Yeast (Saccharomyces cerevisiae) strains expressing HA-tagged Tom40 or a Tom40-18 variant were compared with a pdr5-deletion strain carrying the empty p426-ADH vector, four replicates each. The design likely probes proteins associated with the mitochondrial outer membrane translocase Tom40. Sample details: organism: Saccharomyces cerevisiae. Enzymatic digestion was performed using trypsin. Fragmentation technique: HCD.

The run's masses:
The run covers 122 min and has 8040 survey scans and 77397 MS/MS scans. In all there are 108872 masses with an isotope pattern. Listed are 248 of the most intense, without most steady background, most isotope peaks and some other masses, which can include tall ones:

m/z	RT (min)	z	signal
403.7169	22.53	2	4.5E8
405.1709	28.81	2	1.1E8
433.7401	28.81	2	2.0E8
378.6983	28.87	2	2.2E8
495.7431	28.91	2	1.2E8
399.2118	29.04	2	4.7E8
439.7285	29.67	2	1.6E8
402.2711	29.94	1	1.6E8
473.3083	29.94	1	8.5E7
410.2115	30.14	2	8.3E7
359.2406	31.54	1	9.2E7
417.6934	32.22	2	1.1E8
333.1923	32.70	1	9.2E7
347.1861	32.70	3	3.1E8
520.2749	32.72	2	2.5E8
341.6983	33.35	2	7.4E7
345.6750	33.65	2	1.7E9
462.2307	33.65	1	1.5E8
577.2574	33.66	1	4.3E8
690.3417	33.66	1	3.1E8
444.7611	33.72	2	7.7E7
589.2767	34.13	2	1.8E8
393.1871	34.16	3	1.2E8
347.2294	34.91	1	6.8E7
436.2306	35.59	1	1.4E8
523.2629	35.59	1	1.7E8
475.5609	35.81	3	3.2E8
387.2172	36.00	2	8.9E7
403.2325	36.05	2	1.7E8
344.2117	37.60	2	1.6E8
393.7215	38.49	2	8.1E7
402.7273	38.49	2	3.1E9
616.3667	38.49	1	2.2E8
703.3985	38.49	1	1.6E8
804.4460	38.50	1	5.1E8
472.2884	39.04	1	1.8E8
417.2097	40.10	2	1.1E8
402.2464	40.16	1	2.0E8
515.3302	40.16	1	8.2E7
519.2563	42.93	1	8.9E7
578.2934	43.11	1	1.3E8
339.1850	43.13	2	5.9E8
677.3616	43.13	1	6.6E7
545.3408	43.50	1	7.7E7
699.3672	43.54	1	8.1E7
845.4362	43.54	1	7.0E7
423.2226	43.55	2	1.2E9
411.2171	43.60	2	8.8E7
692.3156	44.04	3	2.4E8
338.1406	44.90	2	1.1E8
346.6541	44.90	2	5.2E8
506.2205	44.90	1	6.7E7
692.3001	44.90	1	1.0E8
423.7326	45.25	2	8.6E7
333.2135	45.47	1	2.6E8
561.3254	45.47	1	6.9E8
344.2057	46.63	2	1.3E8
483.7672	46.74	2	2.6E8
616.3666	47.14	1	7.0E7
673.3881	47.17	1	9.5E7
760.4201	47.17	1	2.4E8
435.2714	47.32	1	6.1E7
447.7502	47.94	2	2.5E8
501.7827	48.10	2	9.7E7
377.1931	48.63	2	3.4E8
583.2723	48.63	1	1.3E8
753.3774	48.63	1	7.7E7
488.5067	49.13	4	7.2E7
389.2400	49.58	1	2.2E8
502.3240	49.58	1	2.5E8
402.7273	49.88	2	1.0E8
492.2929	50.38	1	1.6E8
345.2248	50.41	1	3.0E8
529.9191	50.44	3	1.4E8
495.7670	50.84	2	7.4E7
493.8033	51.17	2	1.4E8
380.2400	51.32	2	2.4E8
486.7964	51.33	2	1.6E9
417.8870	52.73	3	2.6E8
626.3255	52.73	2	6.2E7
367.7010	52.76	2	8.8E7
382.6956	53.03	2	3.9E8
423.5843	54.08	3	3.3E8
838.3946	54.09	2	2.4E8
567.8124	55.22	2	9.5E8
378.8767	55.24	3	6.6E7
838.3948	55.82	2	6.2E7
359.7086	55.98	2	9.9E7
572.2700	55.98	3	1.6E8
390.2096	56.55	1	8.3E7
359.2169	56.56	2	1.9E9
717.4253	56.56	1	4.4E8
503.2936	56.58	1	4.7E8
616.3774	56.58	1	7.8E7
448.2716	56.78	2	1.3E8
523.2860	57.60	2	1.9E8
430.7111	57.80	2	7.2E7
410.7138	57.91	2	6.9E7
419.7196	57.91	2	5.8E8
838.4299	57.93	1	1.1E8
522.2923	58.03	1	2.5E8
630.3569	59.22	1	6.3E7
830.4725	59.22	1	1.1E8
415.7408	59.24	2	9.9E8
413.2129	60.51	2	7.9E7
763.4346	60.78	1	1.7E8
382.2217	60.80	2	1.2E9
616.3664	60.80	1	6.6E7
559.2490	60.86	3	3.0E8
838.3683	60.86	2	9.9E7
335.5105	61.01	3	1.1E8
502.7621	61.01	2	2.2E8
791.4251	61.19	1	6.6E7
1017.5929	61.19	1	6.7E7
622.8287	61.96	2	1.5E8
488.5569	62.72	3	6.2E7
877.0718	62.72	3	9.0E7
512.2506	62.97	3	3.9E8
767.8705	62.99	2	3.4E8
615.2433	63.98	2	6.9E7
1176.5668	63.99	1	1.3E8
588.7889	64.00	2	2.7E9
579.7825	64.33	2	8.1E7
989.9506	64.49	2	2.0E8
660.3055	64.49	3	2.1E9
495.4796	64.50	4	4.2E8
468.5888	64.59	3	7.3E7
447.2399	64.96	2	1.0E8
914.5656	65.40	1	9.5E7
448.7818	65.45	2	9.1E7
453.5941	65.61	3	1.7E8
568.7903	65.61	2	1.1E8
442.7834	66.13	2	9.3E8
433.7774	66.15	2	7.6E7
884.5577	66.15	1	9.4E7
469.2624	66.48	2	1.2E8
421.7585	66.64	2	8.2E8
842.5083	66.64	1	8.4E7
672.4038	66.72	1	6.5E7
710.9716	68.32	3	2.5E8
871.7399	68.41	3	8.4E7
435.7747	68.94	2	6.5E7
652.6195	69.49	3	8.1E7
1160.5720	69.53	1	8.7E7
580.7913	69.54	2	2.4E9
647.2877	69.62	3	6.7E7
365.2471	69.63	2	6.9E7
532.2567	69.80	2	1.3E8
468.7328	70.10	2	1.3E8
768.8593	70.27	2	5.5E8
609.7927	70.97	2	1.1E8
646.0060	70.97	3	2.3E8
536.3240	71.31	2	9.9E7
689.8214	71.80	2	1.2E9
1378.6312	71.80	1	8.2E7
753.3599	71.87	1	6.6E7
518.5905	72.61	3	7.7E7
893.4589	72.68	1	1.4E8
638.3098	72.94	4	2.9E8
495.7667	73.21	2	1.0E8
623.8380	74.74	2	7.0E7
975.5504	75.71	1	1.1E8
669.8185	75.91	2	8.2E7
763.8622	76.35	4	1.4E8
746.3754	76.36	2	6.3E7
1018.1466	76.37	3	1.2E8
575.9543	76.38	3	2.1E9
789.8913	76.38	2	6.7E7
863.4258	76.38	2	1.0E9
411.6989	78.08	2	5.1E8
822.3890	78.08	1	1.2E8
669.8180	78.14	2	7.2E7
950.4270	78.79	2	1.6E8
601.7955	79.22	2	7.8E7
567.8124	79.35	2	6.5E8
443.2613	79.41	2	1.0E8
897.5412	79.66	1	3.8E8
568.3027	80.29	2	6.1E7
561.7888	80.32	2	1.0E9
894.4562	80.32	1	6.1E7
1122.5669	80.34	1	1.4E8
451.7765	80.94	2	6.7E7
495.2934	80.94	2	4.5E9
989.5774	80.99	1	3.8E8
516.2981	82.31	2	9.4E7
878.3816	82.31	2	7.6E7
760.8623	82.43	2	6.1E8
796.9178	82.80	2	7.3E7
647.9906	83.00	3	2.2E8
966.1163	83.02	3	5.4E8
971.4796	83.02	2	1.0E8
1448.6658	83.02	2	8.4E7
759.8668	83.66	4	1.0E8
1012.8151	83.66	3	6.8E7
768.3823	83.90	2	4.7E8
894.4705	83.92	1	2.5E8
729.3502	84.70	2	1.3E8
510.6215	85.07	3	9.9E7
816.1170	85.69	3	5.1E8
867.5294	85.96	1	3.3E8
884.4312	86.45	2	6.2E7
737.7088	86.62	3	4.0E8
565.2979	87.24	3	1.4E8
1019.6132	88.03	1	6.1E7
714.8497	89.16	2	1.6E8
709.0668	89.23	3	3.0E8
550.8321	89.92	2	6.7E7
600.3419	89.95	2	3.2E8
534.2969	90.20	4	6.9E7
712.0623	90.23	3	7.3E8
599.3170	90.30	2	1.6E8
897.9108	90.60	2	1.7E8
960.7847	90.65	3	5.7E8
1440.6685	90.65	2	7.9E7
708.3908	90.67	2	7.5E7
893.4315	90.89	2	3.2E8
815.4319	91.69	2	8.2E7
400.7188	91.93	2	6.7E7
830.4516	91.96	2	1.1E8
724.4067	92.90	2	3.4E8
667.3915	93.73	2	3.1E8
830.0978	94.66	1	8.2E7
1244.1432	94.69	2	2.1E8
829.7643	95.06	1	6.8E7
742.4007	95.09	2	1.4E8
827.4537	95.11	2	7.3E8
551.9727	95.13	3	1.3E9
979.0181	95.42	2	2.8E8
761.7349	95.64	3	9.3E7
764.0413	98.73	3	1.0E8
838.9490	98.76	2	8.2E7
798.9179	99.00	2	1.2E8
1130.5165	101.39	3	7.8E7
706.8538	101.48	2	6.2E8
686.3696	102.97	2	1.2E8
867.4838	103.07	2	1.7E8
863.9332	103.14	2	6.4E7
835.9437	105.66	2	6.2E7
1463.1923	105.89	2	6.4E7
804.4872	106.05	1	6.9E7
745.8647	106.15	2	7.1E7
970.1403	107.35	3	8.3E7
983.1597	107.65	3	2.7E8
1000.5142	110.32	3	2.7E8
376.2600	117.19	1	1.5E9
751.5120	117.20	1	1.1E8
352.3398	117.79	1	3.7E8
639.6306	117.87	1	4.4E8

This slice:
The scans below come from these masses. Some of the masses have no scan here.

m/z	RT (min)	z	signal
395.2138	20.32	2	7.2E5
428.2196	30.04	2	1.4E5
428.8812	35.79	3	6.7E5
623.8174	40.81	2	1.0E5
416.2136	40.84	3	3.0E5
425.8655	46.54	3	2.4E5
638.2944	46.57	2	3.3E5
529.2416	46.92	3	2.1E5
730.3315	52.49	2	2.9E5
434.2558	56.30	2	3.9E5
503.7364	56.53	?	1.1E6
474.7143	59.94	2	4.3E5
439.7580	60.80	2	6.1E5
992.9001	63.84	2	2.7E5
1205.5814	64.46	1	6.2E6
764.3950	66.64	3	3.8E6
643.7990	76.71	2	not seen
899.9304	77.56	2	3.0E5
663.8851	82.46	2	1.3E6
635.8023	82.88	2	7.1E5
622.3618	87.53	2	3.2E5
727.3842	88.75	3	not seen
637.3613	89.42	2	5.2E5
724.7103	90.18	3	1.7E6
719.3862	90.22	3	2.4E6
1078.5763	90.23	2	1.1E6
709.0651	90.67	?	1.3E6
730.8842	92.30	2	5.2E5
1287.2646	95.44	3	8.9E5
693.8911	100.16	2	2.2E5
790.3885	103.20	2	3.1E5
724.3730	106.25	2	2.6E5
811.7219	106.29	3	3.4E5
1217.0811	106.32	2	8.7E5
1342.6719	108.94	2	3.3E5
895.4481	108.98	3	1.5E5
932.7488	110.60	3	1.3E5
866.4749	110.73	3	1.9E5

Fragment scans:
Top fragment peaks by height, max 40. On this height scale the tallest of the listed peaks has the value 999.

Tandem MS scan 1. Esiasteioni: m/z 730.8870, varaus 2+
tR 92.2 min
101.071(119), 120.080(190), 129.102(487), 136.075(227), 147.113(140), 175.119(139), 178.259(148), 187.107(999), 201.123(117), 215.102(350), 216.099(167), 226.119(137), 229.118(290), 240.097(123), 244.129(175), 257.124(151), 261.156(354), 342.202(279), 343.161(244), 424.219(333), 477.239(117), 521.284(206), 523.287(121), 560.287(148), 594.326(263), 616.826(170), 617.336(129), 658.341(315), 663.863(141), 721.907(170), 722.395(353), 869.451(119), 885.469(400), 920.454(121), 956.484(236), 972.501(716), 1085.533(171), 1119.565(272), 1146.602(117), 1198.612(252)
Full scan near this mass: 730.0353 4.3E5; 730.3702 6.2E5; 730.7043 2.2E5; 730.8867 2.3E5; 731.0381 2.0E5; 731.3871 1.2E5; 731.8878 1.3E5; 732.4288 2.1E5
Assignment: LDLFSGVAHGFAAR, very strong
Marked peaks: 120.08 is Imm-F | 175.12 is y(1) | 201.12 is a(2) | 226.12 is int. SGV-H2O | 229.12 is b(2) | 244.13 is int. SGV | 342.20 is b(3) | 521.28 is y(5) | 560.29 is y(11)++ | 616.83 is y(12)++ | 658.34 is y(6) | 885.47 is y(9) | 972.50 is y(10) | 1119.57 is y(11)

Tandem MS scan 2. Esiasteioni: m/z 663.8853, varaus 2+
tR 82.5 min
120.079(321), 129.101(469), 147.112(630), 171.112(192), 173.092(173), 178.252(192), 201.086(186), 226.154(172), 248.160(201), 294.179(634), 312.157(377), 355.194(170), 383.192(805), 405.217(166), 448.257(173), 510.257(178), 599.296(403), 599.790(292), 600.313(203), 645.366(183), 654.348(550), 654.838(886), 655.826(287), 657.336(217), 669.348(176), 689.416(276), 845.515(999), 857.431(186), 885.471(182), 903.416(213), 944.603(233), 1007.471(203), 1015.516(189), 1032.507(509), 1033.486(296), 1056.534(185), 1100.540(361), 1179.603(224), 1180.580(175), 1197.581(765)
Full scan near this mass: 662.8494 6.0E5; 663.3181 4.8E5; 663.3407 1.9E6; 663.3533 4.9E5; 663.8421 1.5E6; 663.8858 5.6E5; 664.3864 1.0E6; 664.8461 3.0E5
Assignment: (-17.03)-QTVAVGVIKSVDK, strong
Marked peaks: 129.10 is y(1)-H2O | 147.11 is y(1) | 312.16 is b(3) | 383.19 is b(4) | 689.42 is y(6) | 845.52 is y(8)

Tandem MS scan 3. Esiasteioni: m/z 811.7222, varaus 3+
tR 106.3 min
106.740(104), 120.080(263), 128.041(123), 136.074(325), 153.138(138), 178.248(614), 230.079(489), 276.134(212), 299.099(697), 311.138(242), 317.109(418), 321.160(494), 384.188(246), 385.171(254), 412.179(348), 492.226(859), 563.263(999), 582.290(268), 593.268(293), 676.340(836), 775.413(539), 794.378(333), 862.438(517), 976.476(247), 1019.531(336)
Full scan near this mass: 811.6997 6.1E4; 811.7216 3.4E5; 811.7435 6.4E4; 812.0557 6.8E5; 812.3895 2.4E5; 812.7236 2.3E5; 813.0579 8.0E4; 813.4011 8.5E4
Assignment: DNSLYFQLFNNTNSVLAGNC[+71.0371]K, strong
Marked peaks: 120.08 is Imm-F | 136.07 is Imm-Y | 230.08 is b(2) | 276.13 is int. FQ | 299.10 is b(3)-H2O | 311.14 is int. YF | 317.11 is b(3) | 321.16 is y(2) | 412.18 is b(4)-H2O | 492.23 is y(4) | 563.26 is y(5) | 593.27 is b(5) | 676.34 is y(6) | 775.41 is y(7) | 862.44 is y(8) | 976.48 is y(9)

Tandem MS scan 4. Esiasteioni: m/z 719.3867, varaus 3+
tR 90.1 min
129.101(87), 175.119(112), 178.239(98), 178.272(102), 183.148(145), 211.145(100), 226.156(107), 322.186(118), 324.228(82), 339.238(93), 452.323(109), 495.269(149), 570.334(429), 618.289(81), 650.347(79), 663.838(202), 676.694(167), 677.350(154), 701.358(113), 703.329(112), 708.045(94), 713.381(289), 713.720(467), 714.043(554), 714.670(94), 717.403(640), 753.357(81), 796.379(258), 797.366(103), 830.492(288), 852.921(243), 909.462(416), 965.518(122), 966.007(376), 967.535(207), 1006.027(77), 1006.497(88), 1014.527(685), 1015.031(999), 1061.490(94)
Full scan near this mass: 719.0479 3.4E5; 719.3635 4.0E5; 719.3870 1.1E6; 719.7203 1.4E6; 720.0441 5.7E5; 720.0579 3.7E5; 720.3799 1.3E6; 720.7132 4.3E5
Assignment: KPILISAAEEDHIFPANLR with a sodium ion in place of a proton (+21.982 Da) (unlocalised), strong
Marked peaks: 175.12 is y(1) | 183.15 is int. PI-CO | 211.15 is int. PI | 226.16 is b(2) | 324.23 is int. PIL | 339.24 is b(3) | 452.32 is b(4) | 495.27 is int. HIFP | 570.33 is y(5) | 663.84 is b(12)++ | 676.69 is y(18)+++ | 713.38 is precursor-H2O+++ | 713.72 is precursor-NH3+++ | 717.40 is y(6) | 796.38 is y(14)++ | 830.49 is y(7) | 852.92 is y(15)++ | 909.46 is y(16)++ | 966.01 is y(17)++ | 967.54 is y(8) | 1006.03 is y(18)-NH3++ | 1014.53 is y(18)++ | 1015.03 is y(18)++ M+1

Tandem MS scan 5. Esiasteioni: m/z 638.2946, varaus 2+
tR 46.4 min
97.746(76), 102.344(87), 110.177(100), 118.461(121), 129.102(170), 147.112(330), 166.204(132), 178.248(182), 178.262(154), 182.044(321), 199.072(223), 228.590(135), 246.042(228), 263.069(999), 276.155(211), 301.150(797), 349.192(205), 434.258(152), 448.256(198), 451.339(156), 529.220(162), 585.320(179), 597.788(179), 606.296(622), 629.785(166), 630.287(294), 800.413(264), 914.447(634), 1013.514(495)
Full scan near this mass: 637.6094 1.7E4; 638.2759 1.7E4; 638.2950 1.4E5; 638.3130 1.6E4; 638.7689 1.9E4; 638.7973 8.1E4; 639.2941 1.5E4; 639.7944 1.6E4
Assignment: DM(+15.99)VNNTHVAMK, very strong
Marked peaks: 129.10 is y(1)-H2O | 147.11 is y(1) | 199.07 is b(2)-CH4SO | 263.07 is b(2) | 349.19 is y(3) | 448.26 is y(4) | 585.32 is y(5) | 606.30 is precursor-CH4SO++ | 629.79 is precursor-NH3++ | 800.41 is y(7) | 914.45 is y(8) | 1013.51 is y(9)

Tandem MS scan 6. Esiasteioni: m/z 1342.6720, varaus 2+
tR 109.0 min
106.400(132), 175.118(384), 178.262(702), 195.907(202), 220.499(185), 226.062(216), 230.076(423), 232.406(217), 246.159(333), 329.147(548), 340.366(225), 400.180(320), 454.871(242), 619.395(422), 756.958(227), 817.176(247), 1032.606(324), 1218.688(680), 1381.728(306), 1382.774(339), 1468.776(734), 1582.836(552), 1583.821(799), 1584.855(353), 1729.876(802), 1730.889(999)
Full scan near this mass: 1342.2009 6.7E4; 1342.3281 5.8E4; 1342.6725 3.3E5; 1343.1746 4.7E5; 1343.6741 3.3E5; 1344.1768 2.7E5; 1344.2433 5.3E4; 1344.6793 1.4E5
Assignment: NDVAQGQEIFNSYGELSNVFLLAR, very strong
Marked peaks: 175.12 is y(1) | 230.08 is b(2) | 246.16 is y(2) | 329.15 is b(3) | 400.18 is b(4) | 619.40 is y(5) | 1032.61 is y(9) | 1218.69 is y(11) | 1381.73 is y(12) | 1468.78 is y(13) | 1582.84 is y(14) | 1729.88 is y(15) | 1730.89 is y(15) M+1

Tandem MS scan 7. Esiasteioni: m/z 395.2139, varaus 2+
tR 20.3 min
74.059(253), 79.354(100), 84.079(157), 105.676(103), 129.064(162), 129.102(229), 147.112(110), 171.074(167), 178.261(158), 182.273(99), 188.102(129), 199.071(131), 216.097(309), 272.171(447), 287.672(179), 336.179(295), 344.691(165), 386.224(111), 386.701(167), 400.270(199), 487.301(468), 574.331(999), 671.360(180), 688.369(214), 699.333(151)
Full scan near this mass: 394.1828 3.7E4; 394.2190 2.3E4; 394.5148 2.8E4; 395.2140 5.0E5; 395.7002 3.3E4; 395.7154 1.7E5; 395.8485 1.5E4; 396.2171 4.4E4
Assignment: TNSSKPR, very strong
Marked peaks: 74.06 is a(1) | 188.10 is a(2) | 199.07 is b(2)-NH3 | 216.10 is b(2) | 272.17 is y(2) | 287.67 is y(5)++ | 336.18 is y(6)-NH3++ | 344.69 is y(6)++ | 386.70 is precursor-NH3++ | 400.27 is y(3) | 487.30 is y(4) | 574.33 is y(5) | 671.36 is y(6)-NH3 | 688.37 is y(6)

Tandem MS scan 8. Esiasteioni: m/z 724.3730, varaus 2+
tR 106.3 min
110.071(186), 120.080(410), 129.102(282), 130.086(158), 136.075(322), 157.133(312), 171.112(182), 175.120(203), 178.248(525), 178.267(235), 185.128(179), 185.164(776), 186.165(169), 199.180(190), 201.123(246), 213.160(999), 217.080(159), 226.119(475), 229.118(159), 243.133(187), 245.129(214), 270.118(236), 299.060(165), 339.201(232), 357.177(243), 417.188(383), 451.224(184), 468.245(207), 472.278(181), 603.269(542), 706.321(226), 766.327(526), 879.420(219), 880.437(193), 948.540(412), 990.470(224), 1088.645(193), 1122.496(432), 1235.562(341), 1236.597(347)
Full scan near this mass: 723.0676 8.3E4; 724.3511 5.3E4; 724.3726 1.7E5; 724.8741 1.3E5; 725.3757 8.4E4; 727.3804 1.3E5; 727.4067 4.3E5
Assignment: VLLDQIYWFNH, very strong
Marked peaks: 110.07 is Imm-H | 120.08 is Imm-F | 136.08 is Imm-Y | 185.16 is a(2) | 201.12 is int. LD-CO | 213.16 is b(2) | 229.12 is int. LD | 270.12 is y(2) | 357.18 is int. LDQ | 417.19 is y(3) | 603.27 is y(4) | 766.33 is y(5) | 879.42 is y(6) | 1122.50 is y(8)

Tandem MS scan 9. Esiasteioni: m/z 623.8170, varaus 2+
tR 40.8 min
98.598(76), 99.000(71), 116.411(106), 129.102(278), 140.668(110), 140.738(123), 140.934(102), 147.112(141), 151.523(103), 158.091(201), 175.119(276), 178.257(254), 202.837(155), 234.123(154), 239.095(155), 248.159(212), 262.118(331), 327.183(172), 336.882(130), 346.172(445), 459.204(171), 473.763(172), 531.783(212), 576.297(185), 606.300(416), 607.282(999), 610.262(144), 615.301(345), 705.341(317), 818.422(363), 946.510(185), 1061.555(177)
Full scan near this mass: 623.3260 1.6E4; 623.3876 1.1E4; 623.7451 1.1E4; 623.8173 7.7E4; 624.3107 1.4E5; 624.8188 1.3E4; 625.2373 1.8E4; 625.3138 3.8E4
Assignment: NADKLEAEQTK, very strong
Marked peaks: 129.10 is y(1)-H2O | 147.11 is y(1) | 158.09 is a(2) | 248.16 is y(2) | 473.76 is y(8)++ | 576.30 is y(5) | 615.30 is precursor-NH3++ | 705.34 is y(6) | 818.42 is y(7) | 946.51 is y(8)

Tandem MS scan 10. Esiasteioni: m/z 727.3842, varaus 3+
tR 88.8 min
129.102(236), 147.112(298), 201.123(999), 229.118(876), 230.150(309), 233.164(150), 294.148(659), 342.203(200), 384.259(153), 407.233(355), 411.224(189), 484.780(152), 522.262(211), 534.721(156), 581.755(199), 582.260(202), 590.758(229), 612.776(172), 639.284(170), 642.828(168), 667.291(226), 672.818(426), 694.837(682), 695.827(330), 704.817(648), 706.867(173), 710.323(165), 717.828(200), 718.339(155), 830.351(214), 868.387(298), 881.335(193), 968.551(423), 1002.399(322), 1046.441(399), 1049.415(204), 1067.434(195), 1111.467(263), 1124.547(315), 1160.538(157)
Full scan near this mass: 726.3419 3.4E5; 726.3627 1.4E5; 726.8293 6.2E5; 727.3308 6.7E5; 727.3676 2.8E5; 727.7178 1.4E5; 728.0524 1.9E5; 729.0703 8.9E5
Assignment: KAALPLFAINTTAGTASEM(+15.99)TR, weak
Marked peaks: 384.26 is b(4) | 639.28 is y(5) | 710.32 is y(6) | 868.39 is y(8)

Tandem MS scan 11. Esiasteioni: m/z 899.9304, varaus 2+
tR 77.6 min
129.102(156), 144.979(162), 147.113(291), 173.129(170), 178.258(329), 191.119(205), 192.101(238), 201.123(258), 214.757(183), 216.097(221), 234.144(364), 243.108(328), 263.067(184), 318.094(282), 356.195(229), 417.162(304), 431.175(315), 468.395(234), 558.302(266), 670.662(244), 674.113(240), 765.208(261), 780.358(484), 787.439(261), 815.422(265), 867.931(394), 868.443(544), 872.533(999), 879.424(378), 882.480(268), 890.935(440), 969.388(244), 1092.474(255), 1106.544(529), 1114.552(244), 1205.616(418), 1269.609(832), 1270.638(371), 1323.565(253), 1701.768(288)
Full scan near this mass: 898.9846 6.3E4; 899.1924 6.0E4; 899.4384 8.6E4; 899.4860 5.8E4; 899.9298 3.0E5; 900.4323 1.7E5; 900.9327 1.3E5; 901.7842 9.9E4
Assignment: ISDDVYNIVM(+15.99)ENKDK, very strong
Marked peaks: 129.10 is y(1)-H2O | 147.11 is y(1) | 173.13 is a(2) | 201.12 is b(2) | 318.09 is int. SDD | 417.16 is int. SDDV | 431.18 is b(4) | 780.36 is y(6) | 815.42 is y(7)-CH4SO | 867.93 is precursor-CH4SO++ | 879.42 is y(7) | 890.94 is precursor-H2O++ | 1106.54 is y(9) | 1205.62 is y(10)-CH4SO | 1269.61 is y(10)

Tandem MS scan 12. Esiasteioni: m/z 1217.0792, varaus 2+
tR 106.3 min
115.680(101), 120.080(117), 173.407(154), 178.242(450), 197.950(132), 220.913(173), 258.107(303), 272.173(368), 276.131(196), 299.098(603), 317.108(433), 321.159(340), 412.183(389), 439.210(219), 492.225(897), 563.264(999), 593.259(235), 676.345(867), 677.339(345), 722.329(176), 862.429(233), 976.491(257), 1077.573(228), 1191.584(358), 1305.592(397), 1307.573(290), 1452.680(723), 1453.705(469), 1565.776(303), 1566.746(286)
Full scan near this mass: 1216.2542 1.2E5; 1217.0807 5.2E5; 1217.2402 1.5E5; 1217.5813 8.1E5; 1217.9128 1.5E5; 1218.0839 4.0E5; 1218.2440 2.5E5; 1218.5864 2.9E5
Same neutral mass as scan 3, in a different charge state and at about the same time. Shared peaks include scan 3's b(3), b(5), y(2), y(4), y(5), y(6), y(8) and y(9).
Assignment: DNSLYFQLFNNTNSVLAGNC[+71.0371]K, strong
Marked peaks: 120.08 is Imm-F | 299.10 is b(3)-H2O | 317.11 is b(3) | 321.16 is y(2) | 412.18 is b(4)-H2O | 492.23 is y(4) | 563.26 is y(5) | 593.26 is b(5) | 676.35 is y(6) | 862.43 is y(8) | 976.49 is y(9) | 1191.58 is y(11) | 1452.68 is y(13) | 1565.78 is y(14)

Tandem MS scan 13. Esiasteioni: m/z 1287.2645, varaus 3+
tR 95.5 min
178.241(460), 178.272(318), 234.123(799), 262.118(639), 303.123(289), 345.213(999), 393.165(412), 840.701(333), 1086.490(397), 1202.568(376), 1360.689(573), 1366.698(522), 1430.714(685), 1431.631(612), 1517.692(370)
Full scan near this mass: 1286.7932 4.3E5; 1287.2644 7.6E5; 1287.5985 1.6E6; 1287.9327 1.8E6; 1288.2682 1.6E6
Assignment: NFMGNSFETISSTGSNAAIIHYSPPVENSSM(+15.99)IDPTK, weak
Marked peaks: 234.12 is a(2) | 262.12 is b(2) | 345.21 is y(3) | 393.17 is b(3) | 1517.69 is y(14)

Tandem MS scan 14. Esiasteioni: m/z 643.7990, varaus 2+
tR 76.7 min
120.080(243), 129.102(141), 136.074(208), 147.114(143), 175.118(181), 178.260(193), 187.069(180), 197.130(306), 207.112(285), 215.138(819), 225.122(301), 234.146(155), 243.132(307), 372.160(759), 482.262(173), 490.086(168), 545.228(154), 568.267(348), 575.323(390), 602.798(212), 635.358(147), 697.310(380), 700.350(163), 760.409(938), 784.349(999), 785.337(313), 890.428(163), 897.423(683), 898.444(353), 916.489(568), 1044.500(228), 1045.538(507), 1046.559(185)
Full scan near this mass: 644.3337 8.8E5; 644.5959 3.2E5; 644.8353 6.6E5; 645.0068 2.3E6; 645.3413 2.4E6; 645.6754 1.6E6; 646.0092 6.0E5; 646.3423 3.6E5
Assignment: ELM(+15.99)LSEYTER, very strong
Marked peaks: 136.07 is Imm-Y | 175.12 is y(1) | 215.14 is a(2) | 225.12 is b(2)-H2O | 243.13 is b(2) | 372.16 is b(3)-H2O | 568.27 is y(4) | 697.31 is y(5) | 897.42 is y(7)

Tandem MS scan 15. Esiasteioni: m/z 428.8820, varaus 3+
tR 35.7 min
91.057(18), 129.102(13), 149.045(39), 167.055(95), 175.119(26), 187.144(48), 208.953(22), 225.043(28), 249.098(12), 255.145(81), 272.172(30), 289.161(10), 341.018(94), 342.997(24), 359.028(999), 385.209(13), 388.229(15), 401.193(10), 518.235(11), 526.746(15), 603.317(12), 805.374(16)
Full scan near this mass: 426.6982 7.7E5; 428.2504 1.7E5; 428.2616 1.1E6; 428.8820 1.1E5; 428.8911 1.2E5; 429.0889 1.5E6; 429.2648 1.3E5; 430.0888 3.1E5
Assignment: TIQHSDSQVNR, strong
Marked peaks: 175.12 is y(1) | 187.14 is a(2) | 289.16 is y(2) | 388.23 is y(3) | 526.75 is y(9)-H2O++ | 603.32 is y(5) | 805.37 is y(7)

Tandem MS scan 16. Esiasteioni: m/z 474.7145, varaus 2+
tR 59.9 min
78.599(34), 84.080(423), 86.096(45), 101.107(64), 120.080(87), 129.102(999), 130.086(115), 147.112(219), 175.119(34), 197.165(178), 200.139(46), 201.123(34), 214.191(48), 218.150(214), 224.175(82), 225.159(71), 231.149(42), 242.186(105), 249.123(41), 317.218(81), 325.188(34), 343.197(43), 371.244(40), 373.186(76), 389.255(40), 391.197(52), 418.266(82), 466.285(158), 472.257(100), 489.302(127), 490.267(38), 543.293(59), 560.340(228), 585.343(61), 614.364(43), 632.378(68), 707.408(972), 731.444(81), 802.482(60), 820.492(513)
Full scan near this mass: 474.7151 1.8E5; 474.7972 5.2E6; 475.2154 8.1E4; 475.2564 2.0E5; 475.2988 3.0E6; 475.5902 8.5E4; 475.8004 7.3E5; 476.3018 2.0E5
Assignment: no peptide assigned

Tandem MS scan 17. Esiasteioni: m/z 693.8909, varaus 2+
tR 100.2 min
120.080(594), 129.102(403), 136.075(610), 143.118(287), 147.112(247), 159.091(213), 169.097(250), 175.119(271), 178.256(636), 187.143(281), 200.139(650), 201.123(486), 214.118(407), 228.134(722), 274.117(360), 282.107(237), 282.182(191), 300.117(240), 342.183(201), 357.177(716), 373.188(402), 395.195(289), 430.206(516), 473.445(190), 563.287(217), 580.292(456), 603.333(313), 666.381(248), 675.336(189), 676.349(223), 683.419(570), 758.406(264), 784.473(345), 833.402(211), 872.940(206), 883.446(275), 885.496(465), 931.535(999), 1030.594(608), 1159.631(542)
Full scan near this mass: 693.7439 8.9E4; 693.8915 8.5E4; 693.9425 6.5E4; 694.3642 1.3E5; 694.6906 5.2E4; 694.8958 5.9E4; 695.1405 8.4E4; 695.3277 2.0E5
Assignment: NLEVFTPIANLR, very strong
Marked peaks: 120.08 is Imm-F | 175.12 is y(1) | 200.14 is a(2) | 228.13 is b(2) | 282.18 is int. PIA | 357.18 is b(3) | 683.42 is y(6) | 784.47 is y(7) | 931.54 is y(8) | 1030.59 is y(9)

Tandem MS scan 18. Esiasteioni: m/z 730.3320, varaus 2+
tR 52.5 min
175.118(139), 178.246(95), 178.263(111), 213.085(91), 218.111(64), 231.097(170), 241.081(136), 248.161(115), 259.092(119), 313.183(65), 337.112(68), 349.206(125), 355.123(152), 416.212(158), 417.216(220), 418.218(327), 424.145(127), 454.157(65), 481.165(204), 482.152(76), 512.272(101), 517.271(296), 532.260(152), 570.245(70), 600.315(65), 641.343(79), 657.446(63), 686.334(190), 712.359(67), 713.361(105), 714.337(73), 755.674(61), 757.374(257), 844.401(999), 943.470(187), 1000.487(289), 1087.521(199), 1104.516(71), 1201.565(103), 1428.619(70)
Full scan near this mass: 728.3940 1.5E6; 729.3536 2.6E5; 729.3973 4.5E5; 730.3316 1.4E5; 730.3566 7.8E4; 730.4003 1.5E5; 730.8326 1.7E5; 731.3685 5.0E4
Assignment: EENSGVSASSYTTK, very strong
Marked peaks: 231.10 is a(2) | 241.08 is b(2)-H2O | 248.16 is y(2) | 259.09 is b(2) | 349.21 is y(3) | 355.12 is b(3)-H2O | 512.27 is y(4) | 686.33 is y(6) | 757.37 is y(7) | 844.40 is y(8) | 943.47 is y(9) | 1000.49 is y(10) | 1087.52 is y(11) | 1201.57 is y(12)

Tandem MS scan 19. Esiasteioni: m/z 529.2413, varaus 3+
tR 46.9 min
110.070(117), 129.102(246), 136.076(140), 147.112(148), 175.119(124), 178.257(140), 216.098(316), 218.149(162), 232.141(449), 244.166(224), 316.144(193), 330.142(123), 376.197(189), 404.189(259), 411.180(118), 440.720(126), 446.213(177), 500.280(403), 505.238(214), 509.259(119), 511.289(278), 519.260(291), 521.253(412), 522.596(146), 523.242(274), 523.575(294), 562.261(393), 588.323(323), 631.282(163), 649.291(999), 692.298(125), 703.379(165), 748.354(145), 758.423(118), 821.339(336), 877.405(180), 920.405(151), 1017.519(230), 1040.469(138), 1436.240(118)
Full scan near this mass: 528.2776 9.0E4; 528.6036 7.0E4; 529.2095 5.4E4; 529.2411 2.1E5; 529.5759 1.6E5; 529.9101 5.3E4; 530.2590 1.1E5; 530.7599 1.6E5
Assignment: QDSSKYEVSGTGDGR, very strong
Marked peaks: 136.08 is Imm-Y | 175.12 is y(1) | 216.10 is a(2) | 232.14 is y(2) | 316.14 is y(7)-H2O++ | 330.14 is y(3)-NH3 | 404.19 is y(4) | 505.24 is y(5) | 523.24 is precursor-H2O+++ | 523.58 is precursor-H2O+++ M+1 | 562.26 is y(6) | 631.28 is y(7)-H2O | 649.29 is y(7) | 692.30 is b(6)-NH3 | 748.35 is y(8) | 821.34 is b(7)-NH3 | 877.41 is y(9) | 920.41 is b(8)-NH3 | 1040.47 is y(10)

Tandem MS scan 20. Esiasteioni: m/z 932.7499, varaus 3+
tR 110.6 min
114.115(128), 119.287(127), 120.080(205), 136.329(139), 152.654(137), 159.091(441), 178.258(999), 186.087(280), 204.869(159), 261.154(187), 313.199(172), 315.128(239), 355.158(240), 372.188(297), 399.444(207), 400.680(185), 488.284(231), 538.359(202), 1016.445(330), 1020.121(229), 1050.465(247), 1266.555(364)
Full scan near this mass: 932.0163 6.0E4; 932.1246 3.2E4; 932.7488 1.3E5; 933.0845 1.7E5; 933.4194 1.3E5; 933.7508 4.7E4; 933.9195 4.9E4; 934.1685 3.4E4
Assignment: NAENWSSNLQEWANEFQEMVQNK, strong
Marked peaks: 120.08 is Imm-F | 159.09 is Imm-W | 186.09 is b(2) | 261.15 is y(2) | 315.13 is b(3) | 372.19 is y(3)-NH3 | 488.28 is y(4) | 1016.45 is b(9) | 1266.56 is y(10)

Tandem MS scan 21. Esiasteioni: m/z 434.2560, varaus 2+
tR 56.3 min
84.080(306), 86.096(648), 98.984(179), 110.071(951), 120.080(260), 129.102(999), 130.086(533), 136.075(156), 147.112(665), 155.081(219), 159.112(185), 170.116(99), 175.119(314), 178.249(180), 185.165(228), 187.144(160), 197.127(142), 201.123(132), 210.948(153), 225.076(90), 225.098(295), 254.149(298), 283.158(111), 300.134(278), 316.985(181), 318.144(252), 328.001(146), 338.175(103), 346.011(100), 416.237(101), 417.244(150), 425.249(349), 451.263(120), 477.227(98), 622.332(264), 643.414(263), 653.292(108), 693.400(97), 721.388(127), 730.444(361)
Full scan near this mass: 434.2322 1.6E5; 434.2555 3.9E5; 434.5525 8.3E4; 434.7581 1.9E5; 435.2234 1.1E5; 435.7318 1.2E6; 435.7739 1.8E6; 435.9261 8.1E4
Assignment: HSLLNGVK, very strong
Marked peaks: 84.08 is Imm-K-NH3 | 86.10 is Imm-L/I | 110.07 is Imm-H | 129.10 is y(1)-H2O | 130.09 is y(1)-NH3 | 147.11 is y(1) | 201.12 is int. SL | 225.10 is b(2) | 283.16 is b(5)++ | 417.24 is y(4) | 425.25 is precursor-H2O++ | 451.26 is b(4) | 622.33 is b(6) | 643.41 is y(6) | 693.40 is a(7) | 721.39 is b(7) | 730.44 is y(7)

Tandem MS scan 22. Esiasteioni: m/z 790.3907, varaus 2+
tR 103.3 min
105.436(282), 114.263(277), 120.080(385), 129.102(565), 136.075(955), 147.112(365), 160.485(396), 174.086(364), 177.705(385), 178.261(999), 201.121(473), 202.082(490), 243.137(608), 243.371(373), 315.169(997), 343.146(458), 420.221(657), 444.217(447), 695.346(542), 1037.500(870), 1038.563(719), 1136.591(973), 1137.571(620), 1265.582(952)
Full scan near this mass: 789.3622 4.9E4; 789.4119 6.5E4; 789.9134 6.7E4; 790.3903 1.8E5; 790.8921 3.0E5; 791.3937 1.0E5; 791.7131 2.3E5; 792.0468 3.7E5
Assignment: NSLEVNDIFQSWK, very strong
Marked peaks: 120.08 is Imm-F | 129.10 is y(1)-H2O | 147.11 is y(1) | 174.09 is a(2) | 201.12 is int. SL | 202.08 is b(2) | 315.17 is b(3) | 420.22 is y(3) | 444.22 is b(4) | 695.35 is y(5) | 1037.50 is y(8) | 1136.59 is y(9)

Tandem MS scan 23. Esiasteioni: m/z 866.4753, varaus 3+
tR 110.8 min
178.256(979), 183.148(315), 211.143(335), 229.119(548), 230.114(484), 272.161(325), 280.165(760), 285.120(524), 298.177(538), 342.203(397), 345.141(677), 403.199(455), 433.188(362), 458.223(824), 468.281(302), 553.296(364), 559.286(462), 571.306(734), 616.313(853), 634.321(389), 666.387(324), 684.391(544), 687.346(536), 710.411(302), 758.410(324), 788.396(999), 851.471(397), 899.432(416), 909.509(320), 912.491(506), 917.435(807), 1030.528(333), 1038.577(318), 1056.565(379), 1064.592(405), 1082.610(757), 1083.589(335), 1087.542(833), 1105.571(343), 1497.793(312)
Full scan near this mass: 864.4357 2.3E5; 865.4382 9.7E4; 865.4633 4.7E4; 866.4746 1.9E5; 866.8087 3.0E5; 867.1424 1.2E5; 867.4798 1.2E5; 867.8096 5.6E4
Assignment: TQDLLLLDVAPLSLGIETAGGIMT(+27.99)K, very weak
Marked peaks: 183.15 is int. PL-CO | 211.14 is int. PL | 229.12 is int. DL | 230.11 is b(2) | 280.17 is int. PLS-H2O | 298.18 is int. PLS | 342.20 is int. DLL | 345.14 is b(3) | 458.22 is b(4) | 468.28 is int. PLSLG | 553.30 is b(5)-H2O | 559.29 is y(5)-H2O | 571.31 is b(5) | 616.31 is y(6)-H2O | 634.32 is y(6) | 666.39 is b(6)-H2O | 684.39 is b(6) | 687.35 is y(7)-H2O | 758.41 is y(15)++ | 788.40 is y(8)-H2O | 912.49 is b(8) | 917.44 is y(9)-H2O | 1030.53 is y(10)-H2O | 1064.59 is b(10)-H2O | 1082.61 is b(10) | 1087.54 is y(11)-H2O | 1105.57 is y(11) | 1497.79 is y(15)-H2O

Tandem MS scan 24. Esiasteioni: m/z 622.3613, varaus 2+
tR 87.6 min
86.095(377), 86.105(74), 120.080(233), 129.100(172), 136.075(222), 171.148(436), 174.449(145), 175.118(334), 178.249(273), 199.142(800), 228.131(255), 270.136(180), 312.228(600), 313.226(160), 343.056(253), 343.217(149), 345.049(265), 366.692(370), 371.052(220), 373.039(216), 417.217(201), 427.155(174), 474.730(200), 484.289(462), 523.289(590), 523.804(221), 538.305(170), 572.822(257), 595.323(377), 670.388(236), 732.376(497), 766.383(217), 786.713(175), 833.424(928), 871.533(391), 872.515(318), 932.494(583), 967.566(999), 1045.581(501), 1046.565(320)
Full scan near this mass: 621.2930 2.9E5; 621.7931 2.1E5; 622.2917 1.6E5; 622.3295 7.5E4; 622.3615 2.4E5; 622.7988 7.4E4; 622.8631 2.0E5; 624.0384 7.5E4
Assignment: VVLVTHGIYSR, very strong
Marked peaks: 86.10 is Imm-L/I | 136.08 is Imm-Y | 171.15 is a(2) | 175.12 is y(1) | 199.14 is b(2) | 312.23 is b(3) | 366.69 is y(6)++ | 417.22 is y(7)++ | 523.29 is y(9)++ | 572.82 is y(10)++ | 595.32 is y(5) | 732.38 is y(6) | 833.42 is y(7) | 932.49 is y(8) | 1045.58 is y(9)

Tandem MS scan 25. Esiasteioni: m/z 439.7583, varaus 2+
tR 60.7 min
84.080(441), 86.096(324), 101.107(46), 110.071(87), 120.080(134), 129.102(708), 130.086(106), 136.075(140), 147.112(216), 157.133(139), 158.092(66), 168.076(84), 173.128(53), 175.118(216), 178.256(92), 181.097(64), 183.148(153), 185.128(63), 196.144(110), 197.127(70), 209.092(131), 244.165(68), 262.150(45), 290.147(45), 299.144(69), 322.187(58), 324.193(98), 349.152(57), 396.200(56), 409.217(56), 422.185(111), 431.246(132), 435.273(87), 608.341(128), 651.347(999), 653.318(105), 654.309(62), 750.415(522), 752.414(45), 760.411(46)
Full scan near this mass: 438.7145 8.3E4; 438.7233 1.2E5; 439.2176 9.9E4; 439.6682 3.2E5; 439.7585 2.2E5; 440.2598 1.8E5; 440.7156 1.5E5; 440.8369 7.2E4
Assignment: KVSEFLR, strong
Marked peaks: 84.08 is Imm-K-NH3 | 86.10 is Imm-L/I | 101.11 is a(1) | 120.08 is Imm-F | 158.09 is y(1)-NH3 | 175.12 is y(1) | 431.25 is precursor-NH3++ | 435.27 is y(3) | 651.35 is y(5) | 750.42 is y(6)

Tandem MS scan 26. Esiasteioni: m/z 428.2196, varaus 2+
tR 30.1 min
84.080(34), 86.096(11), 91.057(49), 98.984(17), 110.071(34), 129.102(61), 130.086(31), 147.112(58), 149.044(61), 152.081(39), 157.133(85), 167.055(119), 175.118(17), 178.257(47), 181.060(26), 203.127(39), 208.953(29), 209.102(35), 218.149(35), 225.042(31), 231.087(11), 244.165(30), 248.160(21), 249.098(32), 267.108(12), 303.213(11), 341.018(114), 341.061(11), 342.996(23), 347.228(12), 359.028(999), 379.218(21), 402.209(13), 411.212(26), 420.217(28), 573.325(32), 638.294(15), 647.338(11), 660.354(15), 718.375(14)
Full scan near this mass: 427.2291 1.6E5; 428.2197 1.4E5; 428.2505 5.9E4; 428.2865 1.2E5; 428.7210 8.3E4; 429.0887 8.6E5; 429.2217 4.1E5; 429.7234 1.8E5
Assignment: HASINDAK, strong
Marked peaks: 84.08 is Imm-K-NH3 | 86.10 is Imm-L/I | 110.07 is Imm-H | 129.10 is y(1)-H2O | 130.09 is y(1)-NH3 | 147.11 is y(1) | 209.10 is b(2) | 218.15 is y(2) | 638.29 is b(6) | 647.34 is y(6) | 718.38 is y(7)

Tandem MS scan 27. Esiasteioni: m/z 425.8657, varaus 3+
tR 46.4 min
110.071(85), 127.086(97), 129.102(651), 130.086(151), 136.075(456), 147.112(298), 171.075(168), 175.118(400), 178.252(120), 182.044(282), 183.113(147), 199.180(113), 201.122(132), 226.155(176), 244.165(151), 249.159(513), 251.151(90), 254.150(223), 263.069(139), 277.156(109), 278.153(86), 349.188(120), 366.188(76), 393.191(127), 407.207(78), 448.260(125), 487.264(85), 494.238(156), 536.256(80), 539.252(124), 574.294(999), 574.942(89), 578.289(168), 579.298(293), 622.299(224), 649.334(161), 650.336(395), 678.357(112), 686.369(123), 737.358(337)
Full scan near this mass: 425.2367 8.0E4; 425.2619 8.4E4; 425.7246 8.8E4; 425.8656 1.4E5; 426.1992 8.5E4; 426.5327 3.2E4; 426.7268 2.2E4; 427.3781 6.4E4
Same neutral mass as scan 5, in a different charge state and at about the same time. Shared peaks include that scan's b(2), y(1), y(3) and y(4).
Assignment: DM(+15.99)VNNTHVAMK, strong
Marked peaks: 110.07 is Imm-H | 129.10 is y(1)-H2O | 130.09 is y(1)-NH3 | 147.11 is y(1) | 263.07 is b(2) | 278.15 is y(2) | 349.19 is y(3) | 448.26 is y(4) | 686.37 is y(6)

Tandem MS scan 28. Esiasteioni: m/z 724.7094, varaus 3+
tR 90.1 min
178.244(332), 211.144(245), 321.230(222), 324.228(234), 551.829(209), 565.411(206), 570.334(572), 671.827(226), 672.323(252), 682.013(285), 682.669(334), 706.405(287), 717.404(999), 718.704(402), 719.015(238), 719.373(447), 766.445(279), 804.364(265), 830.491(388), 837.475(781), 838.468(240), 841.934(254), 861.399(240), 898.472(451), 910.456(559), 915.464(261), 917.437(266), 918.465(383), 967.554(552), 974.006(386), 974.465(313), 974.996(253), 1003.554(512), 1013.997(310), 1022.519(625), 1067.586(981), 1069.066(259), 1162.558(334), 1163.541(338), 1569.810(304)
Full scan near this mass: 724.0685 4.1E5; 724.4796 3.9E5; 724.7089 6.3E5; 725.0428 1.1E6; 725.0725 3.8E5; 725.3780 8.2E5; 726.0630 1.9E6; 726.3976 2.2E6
Assignment: KPILISAAEEDHIFPANLR with a calcium ion in place of two protons (+37.947 Da) (unlocalised), weak
Marked peaks: 321.23 is b(3)-H2O | 324.23 is int. PIL | 565.41 is b(5) | 570.33 is y(5) | 671.83 is b(12)++ | 672.32 is b(12)++ M+1 | 682.01 is y(18)+++ | 717.40 is y(6) | 718.70 is precursor-H2O+++ | 804.36 is y(14)++ | 830.49 is y(7) | 917.44 is y(16)++ | 967.55 is y(8) | 1014.00 is y(18)-NH3++ | 1022.52 is y(18)++

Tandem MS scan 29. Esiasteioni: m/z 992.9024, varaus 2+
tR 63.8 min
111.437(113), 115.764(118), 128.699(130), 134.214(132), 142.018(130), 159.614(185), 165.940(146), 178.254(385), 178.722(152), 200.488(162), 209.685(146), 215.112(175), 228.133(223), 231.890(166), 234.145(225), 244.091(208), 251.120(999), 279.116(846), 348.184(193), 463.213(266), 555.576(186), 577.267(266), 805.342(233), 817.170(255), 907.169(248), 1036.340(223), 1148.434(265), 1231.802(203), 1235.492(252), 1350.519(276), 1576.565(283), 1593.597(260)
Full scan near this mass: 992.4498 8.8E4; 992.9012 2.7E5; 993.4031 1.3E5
Assignment: MFINEDSNDNNNNDNSK, very strong
Marked peaks: 228.13 is int. IN | 234.15 is y(2) | 244.09 is int. NE | 251.12 is a(2) | 279.12 is b(2) | 348.18 is y(3) | 463.21 is y(4) | 577.27 is y(5) | 805.34 is y(7) | 1148.43 is y(10) | 1235.49 is y(11) | 1350.52 is y(12) | 1576.57 is y(14)-NH3 | 1593.60 is y(14)

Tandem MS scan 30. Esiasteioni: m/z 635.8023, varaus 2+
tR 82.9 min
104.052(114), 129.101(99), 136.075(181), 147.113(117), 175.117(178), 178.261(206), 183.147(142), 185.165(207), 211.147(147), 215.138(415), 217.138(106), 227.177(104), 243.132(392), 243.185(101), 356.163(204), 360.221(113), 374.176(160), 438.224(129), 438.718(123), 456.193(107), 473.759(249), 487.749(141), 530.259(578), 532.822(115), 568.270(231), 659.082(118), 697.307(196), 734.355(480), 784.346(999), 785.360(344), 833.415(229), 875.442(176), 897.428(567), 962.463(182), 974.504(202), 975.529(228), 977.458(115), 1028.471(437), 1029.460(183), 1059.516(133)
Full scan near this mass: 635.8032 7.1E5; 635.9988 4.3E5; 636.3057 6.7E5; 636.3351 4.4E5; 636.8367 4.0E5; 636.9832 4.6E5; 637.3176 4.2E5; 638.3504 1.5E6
Against scan 14, this peptide measures about 15.99 Da lighter. The peaks in common include scan 14's b(2), y(1), y(4), y(5) and y(7).
Assignment: ELMLSEYTER, very strong
Marked peaks: 104.05 is Imm-M | 136.08 is Imm-Y | 175.12 is y(1) | 215.14 is a(2) | 243.13 is b(2) | 356.16 is b(3)-H2O | 374.18 is b(3) | 568.27 is y(4) | 697.31 is y(5) | 784.35 is y(6) | 897.43 is y(7) | 1028.47 is y(8)

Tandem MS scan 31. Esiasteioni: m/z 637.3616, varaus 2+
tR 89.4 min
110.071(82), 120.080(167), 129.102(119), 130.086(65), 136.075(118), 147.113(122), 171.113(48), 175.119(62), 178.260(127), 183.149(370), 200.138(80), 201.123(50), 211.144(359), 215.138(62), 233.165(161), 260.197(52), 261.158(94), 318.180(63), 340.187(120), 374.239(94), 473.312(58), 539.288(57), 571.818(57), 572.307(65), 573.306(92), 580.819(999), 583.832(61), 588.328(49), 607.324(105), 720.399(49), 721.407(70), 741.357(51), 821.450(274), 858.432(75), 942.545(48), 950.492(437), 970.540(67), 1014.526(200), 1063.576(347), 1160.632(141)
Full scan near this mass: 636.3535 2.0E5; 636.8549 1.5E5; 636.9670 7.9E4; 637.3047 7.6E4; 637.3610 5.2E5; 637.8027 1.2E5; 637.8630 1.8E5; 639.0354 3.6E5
Assignment: IPLESNFVNLK, very strong
Marked peaks: 120.08 is Imm-F | 129.10 is y(1)-H2O | 130.09 is y(1)-NH3 | 147.11 is y(1) | 183.15 is a(2) | 211.14 is b(2) | 260.20 is y(2) | 340.19 is int. PLE | 374.24 is y(3) | 473.31 is y(4) | 571.82 is y(10)-H2O++ | 572.31 is y(10)-NH3++ | 580.82 is y(10)++ | 821.45 is y(7) | 950.49 is y(8) | 1014.53 is b(9) | 1063.58 is y(9) | 1160.63 is y(10)

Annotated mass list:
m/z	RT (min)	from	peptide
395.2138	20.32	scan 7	TNSSKPR
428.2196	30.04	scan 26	HASINDAK
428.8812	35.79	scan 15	TIQHSDSQVNR
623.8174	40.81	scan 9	NADKLEAEQTK
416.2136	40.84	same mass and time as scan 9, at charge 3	NADKLEAEQTK
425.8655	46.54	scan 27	DM(+15.99)VNNTHVAMK
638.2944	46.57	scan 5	DM(+15.99)VNNTHVAMK
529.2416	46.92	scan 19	QDSSKYEVSGTGDGR
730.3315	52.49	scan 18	EENSGVSASSYTTK
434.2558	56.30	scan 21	HSLLNGVK
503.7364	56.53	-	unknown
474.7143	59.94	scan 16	unknown
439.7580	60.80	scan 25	KVSEFLR
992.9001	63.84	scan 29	MFINEDSNDNNNNDNSK
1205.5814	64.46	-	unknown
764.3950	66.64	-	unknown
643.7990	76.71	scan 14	ELM(+15.99)LSEYTER
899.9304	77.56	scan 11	ISDDVYNIVM(+15.99)ENKDK
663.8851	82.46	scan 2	(-17.03)-QTVAVGVIKSVDK
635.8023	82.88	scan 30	ELMLSEYTER
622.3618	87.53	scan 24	VVLVTHGIYSR
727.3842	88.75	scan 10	KAALPLFAINTTAGTASEM(+15.99)TR (uncertain)
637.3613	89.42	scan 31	IPLESNFVNLK
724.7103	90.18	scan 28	KPILISAAEEDHIFPANLR with a calcium ion in place of two protons (+37.947 Da); the site is not settled (only a guess)
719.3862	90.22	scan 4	KPILISAAEEDHIFPANLR, carrying a sodium ion in place of a proton (+21.982 Da) at an undetermined site
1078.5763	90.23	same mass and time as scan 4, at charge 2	KPILISAAEEDHIFPANLR + a sodium ion in place of a proton (+21.982 Da) (site open)
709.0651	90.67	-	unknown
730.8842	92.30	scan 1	LDLFSGVAHGFAAR
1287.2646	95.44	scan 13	NFMGNSFETISSTGSNAAIIHYSPPVENSSM(+15.99)IDPTK (uncertain)
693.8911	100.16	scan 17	NLEVFTPIANLR
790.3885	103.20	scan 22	NSLEVNDIFQSWK
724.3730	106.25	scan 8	VLLDQIYWFNH
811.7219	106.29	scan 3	DNSLYFQLFNNTNSVLAGNC[+71.0371]K
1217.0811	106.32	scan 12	DNSLYFQLFNNTNSVLAGNC[+71.0371]K
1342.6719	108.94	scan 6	NDVAQGQEIFNSYGELSNVFLLAR
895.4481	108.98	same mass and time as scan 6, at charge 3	NDVAQGQEIFNSYGELSNVFLLAR
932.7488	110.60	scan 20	NAENWSSNLQEWANEFQEMVQNK
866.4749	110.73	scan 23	TQDLLLLDVAPLSLGIETAGGIMT(+27.99)K (only a guess)